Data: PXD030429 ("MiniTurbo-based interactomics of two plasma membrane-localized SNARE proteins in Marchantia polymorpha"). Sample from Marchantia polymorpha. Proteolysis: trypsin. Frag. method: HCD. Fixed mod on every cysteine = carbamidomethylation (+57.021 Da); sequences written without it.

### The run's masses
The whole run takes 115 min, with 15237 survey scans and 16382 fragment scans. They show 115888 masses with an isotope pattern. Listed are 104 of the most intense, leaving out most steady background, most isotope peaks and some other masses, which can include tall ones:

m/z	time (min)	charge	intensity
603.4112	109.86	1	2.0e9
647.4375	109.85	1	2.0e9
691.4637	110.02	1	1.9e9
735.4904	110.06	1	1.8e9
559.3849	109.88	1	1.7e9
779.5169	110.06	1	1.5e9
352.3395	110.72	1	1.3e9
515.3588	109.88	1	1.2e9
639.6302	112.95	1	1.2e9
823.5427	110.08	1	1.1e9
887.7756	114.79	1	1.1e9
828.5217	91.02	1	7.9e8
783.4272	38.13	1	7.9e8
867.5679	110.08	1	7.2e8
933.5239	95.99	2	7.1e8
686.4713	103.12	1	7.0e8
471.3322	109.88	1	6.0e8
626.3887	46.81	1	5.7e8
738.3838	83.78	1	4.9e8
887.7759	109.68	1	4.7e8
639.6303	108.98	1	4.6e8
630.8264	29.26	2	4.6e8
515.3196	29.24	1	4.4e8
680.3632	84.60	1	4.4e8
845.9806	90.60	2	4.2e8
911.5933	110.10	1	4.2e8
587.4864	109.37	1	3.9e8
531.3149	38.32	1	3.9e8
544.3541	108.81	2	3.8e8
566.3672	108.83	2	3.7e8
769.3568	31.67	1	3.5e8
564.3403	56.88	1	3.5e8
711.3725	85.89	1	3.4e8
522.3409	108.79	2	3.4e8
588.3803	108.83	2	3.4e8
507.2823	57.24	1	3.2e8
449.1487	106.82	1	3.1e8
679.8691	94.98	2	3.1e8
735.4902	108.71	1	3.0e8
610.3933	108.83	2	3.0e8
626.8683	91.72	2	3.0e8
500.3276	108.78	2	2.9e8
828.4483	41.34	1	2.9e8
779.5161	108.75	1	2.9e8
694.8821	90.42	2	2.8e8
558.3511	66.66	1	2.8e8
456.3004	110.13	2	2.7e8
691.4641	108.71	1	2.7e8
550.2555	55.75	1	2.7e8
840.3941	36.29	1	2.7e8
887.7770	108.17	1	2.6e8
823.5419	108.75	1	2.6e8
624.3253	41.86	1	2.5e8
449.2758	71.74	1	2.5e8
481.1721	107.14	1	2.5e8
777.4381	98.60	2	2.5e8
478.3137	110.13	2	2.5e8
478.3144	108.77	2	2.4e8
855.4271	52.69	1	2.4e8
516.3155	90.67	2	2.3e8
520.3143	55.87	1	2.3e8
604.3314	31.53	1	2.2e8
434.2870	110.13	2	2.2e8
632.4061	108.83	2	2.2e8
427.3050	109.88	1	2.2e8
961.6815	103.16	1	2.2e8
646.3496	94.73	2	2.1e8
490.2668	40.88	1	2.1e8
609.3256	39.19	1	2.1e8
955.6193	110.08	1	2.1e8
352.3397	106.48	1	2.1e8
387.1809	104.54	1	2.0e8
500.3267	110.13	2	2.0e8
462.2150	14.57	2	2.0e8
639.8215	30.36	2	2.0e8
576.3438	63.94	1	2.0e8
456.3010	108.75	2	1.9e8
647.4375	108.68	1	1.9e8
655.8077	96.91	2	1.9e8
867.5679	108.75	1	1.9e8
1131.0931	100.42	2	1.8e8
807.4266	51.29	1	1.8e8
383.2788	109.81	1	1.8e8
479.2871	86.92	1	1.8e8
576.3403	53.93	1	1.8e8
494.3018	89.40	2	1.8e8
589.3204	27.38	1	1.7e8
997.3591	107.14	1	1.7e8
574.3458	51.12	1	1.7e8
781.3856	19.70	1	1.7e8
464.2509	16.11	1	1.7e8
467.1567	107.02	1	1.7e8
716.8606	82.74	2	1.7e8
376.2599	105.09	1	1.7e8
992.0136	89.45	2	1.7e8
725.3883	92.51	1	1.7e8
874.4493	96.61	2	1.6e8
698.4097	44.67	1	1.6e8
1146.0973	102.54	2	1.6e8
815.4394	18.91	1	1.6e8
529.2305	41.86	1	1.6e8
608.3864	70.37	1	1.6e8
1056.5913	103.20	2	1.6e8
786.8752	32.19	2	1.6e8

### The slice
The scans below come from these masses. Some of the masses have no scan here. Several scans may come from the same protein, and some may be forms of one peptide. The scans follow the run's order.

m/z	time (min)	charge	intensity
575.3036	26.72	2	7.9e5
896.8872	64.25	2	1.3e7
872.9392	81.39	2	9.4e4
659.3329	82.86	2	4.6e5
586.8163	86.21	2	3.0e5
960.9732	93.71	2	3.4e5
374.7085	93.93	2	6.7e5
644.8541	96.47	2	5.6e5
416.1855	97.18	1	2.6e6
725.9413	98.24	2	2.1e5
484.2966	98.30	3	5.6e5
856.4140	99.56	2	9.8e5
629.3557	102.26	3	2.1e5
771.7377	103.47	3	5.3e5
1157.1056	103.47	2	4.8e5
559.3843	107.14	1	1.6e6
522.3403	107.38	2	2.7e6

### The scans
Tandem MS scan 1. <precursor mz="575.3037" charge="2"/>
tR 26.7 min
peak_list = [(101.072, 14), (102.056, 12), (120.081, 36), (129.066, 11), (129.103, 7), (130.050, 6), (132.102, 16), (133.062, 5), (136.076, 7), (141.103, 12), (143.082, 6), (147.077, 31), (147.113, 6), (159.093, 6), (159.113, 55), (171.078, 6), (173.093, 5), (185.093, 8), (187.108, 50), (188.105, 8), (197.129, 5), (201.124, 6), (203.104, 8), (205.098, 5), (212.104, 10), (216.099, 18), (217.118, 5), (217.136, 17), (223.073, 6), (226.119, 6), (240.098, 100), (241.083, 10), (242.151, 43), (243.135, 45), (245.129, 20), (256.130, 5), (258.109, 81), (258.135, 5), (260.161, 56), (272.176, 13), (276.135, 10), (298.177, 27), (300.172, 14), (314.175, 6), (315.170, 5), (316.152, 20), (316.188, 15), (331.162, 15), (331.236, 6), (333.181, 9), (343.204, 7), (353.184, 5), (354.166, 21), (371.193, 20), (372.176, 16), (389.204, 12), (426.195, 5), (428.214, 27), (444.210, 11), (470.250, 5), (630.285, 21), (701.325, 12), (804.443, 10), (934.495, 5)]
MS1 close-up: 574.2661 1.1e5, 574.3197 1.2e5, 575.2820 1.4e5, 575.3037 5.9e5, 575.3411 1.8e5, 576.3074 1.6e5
Annotation: -
Best match: unidentified

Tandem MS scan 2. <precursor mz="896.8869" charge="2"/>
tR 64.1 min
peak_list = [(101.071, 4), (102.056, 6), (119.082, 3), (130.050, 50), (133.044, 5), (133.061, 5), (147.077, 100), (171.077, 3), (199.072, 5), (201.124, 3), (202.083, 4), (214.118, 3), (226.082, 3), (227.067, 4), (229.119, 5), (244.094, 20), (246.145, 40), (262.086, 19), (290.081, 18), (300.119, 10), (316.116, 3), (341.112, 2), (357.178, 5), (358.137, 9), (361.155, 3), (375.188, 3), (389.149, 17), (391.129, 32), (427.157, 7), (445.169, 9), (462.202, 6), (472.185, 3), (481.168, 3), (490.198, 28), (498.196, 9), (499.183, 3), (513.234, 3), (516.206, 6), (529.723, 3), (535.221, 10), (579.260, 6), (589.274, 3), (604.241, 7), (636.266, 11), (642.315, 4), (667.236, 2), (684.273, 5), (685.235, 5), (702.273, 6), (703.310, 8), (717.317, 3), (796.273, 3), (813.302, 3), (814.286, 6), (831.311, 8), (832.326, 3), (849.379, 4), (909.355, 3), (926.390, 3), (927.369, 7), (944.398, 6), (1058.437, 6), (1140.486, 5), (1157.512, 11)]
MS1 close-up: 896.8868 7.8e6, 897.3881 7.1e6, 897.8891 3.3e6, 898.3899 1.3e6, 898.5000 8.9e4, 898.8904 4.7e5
Annotation: -
Best match: unknown

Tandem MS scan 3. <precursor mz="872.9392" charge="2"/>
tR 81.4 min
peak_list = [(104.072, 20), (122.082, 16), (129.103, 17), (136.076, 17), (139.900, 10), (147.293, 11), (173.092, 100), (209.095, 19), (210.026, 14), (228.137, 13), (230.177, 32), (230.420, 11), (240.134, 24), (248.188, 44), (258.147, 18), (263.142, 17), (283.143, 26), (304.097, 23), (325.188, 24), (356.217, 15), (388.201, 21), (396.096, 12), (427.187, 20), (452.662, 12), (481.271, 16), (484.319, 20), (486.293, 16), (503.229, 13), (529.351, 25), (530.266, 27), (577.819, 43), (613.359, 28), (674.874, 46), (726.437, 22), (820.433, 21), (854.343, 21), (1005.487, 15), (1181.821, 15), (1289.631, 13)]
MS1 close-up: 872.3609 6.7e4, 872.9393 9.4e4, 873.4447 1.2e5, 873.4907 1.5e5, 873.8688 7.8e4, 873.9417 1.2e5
Annotation: -
Best match: not identified

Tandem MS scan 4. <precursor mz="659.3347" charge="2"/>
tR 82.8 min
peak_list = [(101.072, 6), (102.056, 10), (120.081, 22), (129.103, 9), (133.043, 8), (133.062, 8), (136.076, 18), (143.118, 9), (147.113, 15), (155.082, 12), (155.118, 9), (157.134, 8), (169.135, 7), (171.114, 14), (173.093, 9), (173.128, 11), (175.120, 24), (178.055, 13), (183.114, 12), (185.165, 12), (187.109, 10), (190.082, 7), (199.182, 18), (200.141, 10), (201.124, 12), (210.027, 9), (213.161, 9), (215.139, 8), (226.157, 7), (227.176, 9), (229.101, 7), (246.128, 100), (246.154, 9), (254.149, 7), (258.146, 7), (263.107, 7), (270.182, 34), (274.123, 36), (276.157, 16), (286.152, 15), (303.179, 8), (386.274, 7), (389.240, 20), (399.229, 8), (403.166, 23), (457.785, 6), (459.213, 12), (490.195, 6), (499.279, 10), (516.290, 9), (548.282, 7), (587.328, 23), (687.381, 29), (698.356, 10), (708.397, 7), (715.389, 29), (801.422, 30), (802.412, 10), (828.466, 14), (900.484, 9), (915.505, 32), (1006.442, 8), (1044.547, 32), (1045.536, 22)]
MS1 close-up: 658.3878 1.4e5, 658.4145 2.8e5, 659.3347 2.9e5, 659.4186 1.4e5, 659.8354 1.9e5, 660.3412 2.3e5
Annotation:
  101.072 Q immonium
  102.056 E immonium
  133.043 a1
  175.120 y1
  246.128 a2
  274.123 b2
  286.152 y2-NH3
  303.179 y2
  403.166 b3
  490.195 b4
  516.290 y4
  587.328 y5
  698.356 y6-NH3
  715.389 y6
  828.466 y7
  915.505 y8
  1044.547 y9
Best match: CLESLQANVQR, almost certain
From: 60S ribosomal protein L13 (AXG93_891s1000, A0A176VM06)

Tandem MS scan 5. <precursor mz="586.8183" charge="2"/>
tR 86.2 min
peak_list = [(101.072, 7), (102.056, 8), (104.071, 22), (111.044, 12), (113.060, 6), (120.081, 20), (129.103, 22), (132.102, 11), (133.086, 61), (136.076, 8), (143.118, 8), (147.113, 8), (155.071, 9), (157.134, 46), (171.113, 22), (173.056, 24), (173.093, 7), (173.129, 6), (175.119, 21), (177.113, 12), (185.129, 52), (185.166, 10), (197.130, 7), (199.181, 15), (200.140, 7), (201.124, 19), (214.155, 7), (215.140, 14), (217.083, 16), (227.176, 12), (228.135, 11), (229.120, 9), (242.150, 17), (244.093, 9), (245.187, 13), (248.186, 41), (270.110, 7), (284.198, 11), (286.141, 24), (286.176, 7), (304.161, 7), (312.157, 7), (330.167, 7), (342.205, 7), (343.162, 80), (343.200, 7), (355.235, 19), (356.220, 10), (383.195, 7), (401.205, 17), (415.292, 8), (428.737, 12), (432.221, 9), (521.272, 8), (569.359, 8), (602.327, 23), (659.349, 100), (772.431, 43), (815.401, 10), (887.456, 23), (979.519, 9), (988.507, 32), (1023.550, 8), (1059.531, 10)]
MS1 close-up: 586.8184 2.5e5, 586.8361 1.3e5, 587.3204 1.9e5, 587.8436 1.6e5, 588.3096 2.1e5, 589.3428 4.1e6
Annotation:
  101.072 Q immonium
  102.056 E immonium
  157.134 a2
  175.119 y1
  185.129 b2
  228.135 internal-LGG
  286.141 internal-DLG
  286.176 b3
  304.161 y2
  312.157 internal-TDL-H2O
  330.167 internal-TDL
  343.162 internal-DLGG
  383.195 b4-H2O
  401.205 b4
  432.221 y3
  521.272 y10-H2O²⁺
  602.327 y5
  659.349 y6
  772.431 y7
  887.456 y8
  988.507 y9
Best match: LATDLGGLQER, almost certain
From: ATP synthase subunit beta (AXG93_1502s1050, A0A176WFE7)

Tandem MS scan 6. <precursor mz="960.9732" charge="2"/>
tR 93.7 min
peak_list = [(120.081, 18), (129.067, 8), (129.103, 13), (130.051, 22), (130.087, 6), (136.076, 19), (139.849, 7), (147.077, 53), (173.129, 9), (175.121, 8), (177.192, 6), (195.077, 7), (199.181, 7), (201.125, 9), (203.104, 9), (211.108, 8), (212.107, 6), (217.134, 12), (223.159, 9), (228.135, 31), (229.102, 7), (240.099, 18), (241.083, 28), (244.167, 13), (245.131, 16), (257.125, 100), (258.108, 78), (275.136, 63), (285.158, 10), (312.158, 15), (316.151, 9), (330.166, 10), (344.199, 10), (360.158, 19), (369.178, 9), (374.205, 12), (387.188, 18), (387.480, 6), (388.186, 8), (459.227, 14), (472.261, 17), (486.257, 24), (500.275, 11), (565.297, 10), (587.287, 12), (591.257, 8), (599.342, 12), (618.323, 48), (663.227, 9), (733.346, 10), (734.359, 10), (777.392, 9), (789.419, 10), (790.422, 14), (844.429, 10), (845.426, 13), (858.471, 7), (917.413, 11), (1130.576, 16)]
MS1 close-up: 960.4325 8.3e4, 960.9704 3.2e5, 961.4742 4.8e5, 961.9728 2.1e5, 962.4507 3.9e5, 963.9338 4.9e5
Annotation:
  120.081 F immonium
  129.067 y1-H2O
  130.051 y1-NH3
  147.077 y1
  173.129 a2
  201.125 b2
  257.125 y2-H2O
  258.108 y2-NH3
  275.136 y2
  285.158 internal-AVN
  312.158 b3-H2O
  316.151 internal-SEV
  330.166 b3
  344.199 internal-PFV
  360.158 internal-DPF
  374.205 y3
  387.188 internal-SEVA
  459.227 internal-VDPF
  500.275 b5
  599.342 b6
  618.323 y5
  733.346 y6
  844.429 b8
Best match: ISEVAVNMSSAVDPFVQQ, almost certain
From: Probable alanine--tRNA ligase, chloroplastic (AXG93_1864s1150, A0A176WPA5)

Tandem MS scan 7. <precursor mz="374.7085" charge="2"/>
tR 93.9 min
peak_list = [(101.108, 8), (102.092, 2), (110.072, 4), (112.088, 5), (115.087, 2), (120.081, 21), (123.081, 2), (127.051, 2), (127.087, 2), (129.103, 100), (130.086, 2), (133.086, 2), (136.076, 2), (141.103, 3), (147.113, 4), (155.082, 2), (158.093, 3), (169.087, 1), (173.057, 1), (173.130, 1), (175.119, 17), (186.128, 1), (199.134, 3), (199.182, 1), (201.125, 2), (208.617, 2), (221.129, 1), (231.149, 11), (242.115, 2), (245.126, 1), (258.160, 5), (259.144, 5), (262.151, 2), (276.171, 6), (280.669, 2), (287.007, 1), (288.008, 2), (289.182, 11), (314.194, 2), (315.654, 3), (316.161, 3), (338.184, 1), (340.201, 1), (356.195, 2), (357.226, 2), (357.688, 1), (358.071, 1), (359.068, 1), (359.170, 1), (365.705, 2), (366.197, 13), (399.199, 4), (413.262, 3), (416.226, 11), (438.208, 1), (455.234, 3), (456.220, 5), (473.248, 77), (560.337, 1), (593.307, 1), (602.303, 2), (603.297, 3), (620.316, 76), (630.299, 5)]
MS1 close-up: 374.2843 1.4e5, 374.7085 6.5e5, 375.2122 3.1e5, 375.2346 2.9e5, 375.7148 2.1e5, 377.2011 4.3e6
Annotation:
  101.108 a1
  112.088 R-NH3 immonium
  120.081 F immonium
  127.087 internal-GP-CO
  155.082 internal-GP
  158.093 y1-NH3
  175.119 y1
  208.617 y4²⁺
  242.115 internal-PGS
  245.126 y2-NH3
  258.160 b2-H2O
  259.144 b2-NH3
  262.151 y2
  276.171 b2
  359.170 internal-FGPG
  365.705 p-H2O²⁺
  366.197 p-NH3²⁺
  399.199 y4-NH3
  416.226 y4
  455.234 y5-H2O
  456.220 y5-NH3
  473.248 y5
  602.303 y6-H2O
  620.316 y6
Best match: KFGPGSR, almost certain
From: 40S ribosomal protein S29 (Mp_5g15120, A0AAF6BIK1)

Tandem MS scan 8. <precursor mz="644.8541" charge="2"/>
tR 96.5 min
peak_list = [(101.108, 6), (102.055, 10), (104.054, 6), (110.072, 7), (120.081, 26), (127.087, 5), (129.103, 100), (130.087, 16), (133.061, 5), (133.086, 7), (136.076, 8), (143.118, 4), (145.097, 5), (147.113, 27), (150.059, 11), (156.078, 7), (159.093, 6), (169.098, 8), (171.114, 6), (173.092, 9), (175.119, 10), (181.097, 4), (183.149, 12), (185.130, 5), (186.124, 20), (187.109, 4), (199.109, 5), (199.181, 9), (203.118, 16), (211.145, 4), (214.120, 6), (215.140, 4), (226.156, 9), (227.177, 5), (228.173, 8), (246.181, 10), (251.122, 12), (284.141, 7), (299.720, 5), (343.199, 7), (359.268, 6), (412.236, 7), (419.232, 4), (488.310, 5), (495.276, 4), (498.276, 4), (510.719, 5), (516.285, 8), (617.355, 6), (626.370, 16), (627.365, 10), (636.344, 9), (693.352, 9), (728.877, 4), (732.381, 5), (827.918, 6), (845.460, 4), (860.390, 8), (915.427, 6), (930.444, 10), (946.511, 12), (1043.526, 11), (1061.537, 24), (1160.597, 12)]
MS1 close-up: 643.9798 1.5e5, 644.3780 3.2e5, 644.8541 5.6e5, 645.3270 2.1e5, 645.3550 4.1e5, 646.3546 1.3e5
Annotation:
  101.108 a1
  102.055 E immonium
  129.103 y1-H2O
  130.087 y1-NH3
  147.113 y1
  211.145 b2-NH3
  228.173 b2
  246.181 y2
  343.199 b3
  359.268 y3
  488.310 y4
  617.355 y5
  636.344 p-NH3²⁺
  732.381 y6
  845.460 y7
  930.444 b8
  946.511 y8
  1043.526 b9
  1061.537 y9
  1160.597 y10
Best match: KVDTLDEELVK, almost certain
From: Ubiquitin-activating enzyme E1 C-terminal domain-containing protein (AXG93_2036s1040, A0A176VYH8)

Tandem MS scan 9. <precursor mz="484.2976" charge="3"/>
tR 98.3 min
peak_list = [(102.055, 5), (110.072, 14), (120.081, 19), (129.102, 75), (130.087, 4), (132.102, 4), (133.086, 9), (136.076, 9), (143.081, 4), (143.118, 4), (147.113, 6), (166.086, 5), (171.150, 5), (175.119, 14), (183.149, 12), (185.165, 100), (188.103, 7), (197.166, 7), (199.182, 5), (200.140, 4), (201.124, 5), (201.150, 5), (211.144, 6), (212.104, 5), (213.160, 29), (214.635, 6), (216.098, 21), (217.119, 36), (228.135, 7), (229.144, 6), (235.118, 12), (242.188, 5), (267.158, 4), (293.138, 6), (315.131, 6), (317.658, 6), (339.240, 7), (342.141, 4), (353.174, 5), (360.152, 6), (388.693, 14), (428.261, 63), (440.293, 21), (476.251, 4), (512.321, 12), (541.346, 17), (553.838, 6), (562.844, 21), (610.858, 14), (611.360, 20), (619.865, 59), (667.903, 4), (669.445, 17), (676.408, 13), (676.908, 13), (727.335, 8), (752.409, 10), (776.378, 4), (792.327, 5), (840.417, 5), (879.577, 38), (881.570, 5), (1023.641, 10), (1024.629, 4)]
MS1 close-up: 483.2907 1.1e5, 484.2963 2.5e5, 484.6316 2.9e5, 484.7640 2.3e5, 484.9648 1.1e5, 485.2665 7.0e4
Annotation:
  175.119 y1
  183.149 internal-PI-CO
  185.165 a2
  188.103 internal-NT-CO
  200.140 internal-LN-CO
  211.144 internal-PI
  213.160 b2
  214.635 y4²⁺
  216.098 internal-NT
  228.135 internal-LN
  242.188 internal-IK
  339.240 internal-PIK
  360.152 internal-NTGS
  428.261 y4
  440.293 y8²⁺
  541.346 y5
  553.838 y11-H2O²⁺
  562.844 y11²⁺
  610.858 y12-H2O²⁺
  611.360 y12-H2O²⁺ iso1
  619.865 y12²⁺
  669.445 y6
  676.408 y13²⁺
  676.908 y13²⁺ iso1
  879.577 y8
  1023.641 y10
Best match: VLNTGSPIKIPVGR, almost certain
From: ATP synthase subunit beta (AXG93_1502s1050, A0A176WFE7)

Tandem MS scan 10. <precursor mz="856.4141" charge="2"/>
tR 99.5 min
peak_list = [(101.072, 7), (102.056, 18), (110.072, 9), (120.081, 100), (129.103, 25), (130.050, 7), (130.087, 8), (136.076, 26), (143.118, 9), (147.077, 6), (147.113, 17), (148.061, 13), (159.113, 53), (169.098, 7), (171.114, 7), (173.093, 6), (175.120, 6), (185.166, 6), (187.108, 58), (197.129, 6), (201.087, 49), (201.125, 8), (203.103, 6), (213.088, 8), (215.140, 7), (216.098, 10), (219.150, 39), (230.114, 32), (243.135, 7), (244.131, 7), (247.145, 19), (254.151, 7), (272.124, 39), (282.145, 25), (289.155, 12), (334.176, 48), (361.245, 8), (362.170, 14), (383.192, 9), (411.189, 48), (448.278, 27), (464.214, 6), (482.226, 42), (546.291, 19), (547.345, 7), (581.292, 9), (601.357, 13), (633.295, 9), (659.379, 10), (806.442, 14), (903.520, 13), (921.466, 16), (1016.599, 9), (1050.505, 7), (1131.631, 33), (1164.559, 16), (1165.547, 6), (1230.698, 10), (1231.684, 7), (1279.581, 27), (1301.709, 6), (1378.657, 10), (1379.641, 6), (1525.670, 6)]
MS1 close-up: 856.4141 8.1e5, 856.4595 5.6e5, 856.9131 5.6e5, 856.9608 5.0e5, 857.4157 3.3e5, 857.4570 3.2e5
Annotation:
  102.056 E immonium
  120.081 F immonium
  130.050 y1-H2O
  148.061 y1
  159.113 a2
  169.098 b2-H2O
  187.108 b2
  243.135 y2-H2O
  334.176 b3
  362.170 internal-FVD
  546.291 y4
  659.379 y5
  806.442 y6
  921.466 y7
  1050.505 y8
  1164.559 y9
  1279.581 y10
  1378.657 y11
Best match: SVFVDNEDFLRELE, almost certain
From: Lactoylglutathione lyase (AXG93_939s1370, A0A176VLZ5)

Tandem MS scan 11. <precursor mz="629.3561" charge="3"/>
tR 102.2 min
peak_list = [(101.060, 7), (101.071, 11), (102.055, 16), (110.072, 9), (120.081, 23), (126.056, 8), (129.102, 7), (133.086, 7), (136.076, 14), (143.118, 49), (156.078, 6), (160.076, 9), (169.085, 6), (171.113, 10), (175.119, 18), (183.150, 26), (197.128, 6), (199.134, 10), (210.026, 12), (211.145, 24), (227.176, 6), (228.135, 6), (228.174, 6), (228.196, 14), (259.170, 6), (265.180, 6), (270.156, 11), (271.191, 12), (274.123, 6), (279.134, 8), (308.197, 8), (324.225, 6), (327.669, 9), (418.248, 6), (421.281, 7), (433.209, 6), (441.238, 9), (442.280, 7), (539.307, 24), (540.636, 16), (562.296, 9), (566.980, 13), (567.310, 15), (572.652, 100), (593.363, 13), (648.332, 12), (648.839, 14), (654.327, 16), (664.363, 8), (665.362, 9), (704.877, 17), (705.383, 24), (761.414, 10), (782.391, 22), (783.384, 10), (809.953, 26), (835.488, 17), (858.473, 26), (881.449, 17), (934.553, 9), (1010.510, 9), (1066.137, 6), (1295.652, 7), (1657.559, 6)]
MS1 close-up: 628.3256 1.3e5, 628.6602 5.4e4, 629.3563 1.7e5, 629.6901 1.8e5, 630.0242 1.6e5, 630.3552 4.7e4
Annotation:
  101.071 Q immonium
  102.055 E immonium
  110.072 H immonium
  143.118 a2
  171.113 b2
  175.119 y1
  270.156 y4²⁺
  308.197 internal-LPP
  324.225 internal-PIL
  327.669 y5²⁺
  421.281 internal-LPPI
  441.238 y7²⁺
  539.307 y4
  562.296 y9²⁺
  572.652 y15³⁺
  593.363 internal-PPILTA
  648.332 y11²⁺
  648.839 y11²⁺ iso1
  654.327 y5
  704.877 y12²⁺
  705.383 y12²⁺ iso1
  761.414 y13²⁺
  782.391 y6
  809.953 y14²⁺
  858.473 y15²⁺
  881.449 y7
  1010.510 y8
  1295.652 y11
Best match: GLPPILTALEVQDHNIR, almost certain
From: ATP synthase subunit beta (AXG93_1502s1050, A0A176WFE7)

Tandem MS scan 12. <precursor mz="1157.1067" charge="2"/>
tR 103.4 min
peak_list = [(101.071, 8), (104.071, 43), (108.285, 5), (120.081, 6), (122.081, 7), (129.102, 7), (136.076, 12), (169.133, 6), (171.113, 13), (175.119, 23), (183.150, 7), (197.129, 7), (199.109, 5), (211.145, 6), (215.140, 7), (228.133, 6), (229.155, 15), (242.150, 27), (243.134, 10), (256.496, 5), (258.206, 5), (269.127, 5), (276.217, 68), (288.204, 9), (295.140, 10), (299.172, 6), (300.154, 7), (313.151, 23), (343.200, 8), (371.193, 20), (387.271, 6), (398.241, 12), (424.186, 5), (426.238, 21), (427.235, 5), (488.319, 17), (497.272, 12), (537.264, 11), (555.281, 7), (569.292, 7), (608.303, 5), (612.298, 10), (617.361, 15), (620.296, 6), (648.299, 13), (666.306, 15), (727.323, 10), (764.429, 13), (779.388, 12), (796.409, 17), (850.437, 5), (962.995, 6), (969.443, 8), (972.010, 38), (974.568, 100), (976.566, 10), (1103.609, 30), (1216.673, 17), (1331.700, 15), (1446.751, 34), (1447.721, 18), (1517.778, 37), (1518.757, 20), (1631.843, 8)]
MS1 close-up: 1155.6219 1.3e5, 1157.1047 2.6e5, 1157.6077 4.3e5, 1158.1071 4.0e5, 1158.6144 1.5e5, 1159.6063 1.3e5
Annotation:
  101.071 a2
  120.081 F immonium
  171.113 internal-GL
  175.119 y1
  183.150 internal-PL-CO
  199.109 internal-PT
  211.145 internal-PL
  215.140 internal-LE-CO
  228.133 internal-NL
  242.150 b3
  243.134 internal-LE
  288.204 y2
  295.140 internal-PTN-H2O
  299.172 internal-NLA
  300.154 internal-GLE
  313.151 internal-PTN
  343.200 a4
  371.193 b4
  387.271 y3
  426.238 internal-PTNL
  488.319 y4
  497.272 internal-PTNLA
  569.292 b6
  612.298 internal-PTNLAD
  617.361 y5
  666.306 b7-NH3
  764.429 y6
  779.388 b8-NH3
  850.437 b9-NH3
  962.995 y17-H2O²⁺
  972.010 y17²⁺
  974.568 y8
  1103.609 y9
  1446.751 y12
  1517.778 y13
Best match: AGLEPTNLADDLEPLFETVIR, almost certain
From: Tr-type G domain-containing protein (AXG93_3661s1100, A0A176VMC3)

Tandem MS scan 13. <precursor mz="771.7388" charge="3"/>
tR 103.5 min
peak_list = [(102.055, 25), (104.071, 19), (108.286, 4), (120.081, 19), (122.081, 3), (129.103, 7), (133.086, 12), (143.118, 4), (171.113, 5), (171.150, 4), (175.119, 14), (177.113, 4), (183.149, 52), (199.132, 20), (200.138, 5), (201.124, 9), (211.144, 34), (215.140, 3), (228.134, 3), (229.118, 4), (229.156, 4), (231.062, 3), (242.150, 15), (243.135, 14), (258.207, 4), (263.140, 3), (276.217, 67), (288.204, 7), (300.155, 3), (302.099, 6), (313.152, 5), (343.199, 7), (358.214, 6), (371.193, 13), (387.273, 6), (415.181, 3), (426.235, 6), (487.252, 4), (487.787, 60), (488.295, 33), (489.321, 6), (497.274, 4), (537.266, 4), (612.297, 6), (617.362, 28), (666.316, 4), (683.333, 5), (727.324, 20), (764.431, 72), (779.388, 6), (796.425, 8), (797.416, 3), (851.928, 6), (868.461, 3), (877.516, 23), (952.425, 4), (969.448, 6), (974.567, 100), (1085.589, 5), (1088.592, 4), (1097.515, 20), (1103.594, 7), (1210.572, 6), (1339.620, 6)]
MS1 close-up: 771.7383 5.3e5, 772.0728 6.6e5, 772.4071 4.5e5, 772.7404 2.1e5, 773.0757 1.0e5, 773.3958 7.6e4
Same neutral mass as scan 12, at another charge and at about the same time. Recurring here: that scan's b3, b4, y1, y2, y3, y5, y6 and y8.
Annotation:
  102.055 E immonium
  120.081 F immonium
  143.118 internal-GL-CO
  171.113 internal-GL
  175.119 y1
  183.149 internal-PL-CO
  200.138 internal-NL-CO
  201.124 internal-TV
  211.144 internal-PL
  215.140 internal-LE-CO
  228.134 internal-NL
  229.118 internal-DL
  231.062 internal-DD
  242.150 b3
  243.135 internal-LE
  288.204 y2
  300.155 internal-GLE
  302.099 internal-ADD
  313.152 internal-PTN
  343.199 a4
  358.214 internal-PLF
  371.193 b4
  387.273 y3
  415.181 internal-LADD
  426.235 internal-PTNL
  487.252 internal-EPLF
  487.787 y8²⁺
  497.274 internal-PTNLA
  612.297 internal-PTNLAD
  617.362 y5
  666.316 b7-NH3
  683.333 b7
  764.431 y6
  779.388 b8-NH3
  796.425 b8
  877.516 y7
  974.567 y8
  1085.589 y9-H2O
  1097.515 b11
Best match: AGLEPTNLADDLEPLFETVIR, almost certain
From: Tr-type G domain-containing protein (AXG93_3661s1100, A0A176VMC3)

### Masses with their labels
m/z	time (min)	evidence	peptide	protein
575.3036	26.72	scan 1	unknown	-
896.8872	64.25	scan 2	unknown	-
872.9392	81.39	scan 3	unknown	-
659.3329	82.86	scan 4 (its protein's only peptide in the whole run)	CLESLQANVQR	60S ribosomal protein L13 (A0A176VM06) (rests on one peptide)
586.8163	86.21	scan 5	LATDLGGLQER	ATP synthase subunit beta (A0A176WFE7)
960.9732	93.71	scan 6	ISEVAVNMSSAVDPFVQQ	Probable alanine--tRNA ligase, chloroplastic (A0A176WPA5)
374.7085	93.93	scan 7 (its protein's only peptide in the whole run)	KFGPGSR	40S ribosomal protein S29 (A0AAF6BIK1) (rests on one peptide)
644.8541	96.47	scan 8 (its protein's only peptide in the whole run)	KVDTLDEELVK	Ubiquitin-activating enzyme E1 C-terminal domain-containing protein (A0A176VYH8) (rests on one peptide)
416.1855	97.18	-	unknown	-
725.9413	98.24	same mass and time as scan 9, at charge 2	VLNTGSPIKIPVGR	ATP synthase subunit beta (A0A176WFE7)
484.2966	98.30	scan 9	VLNTGSPIKIPVGR	ATP synthase subunit beta (A0A176WFE7)
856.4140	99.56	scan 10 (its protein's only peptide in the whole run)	SVFVDNEDFLRELE	Lactoylglutathione lyase (A0A176VLZ5) (rests on one peptide)
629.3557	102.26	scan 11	GLPPILTALEVQDHNIR	ATP synthase subunit beta (A0A176WFE7)
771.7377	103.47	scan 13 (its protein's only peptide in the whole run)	AGLEPTNLADDLEPLFETVIR	Tr-type G domain-containing protein (A0A176VMC3) (rests on one peptide)
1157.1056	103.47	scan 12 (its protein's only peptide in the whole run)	AGLEPTNLADDLEPLFETVIR	Tr-type G domain-containing protein (A0A176VMC3) (rests on one peptide)
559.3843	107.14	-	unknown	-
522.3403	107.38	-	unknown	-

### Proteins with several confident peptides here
- Scans 5, 9 and 11: 3 peptides of ATP synthase subunit beta (AXG93_1502s1050, A0A176WFE7). These scans cover residues 107-123, 154-167 and 366-376 of its 562 residues.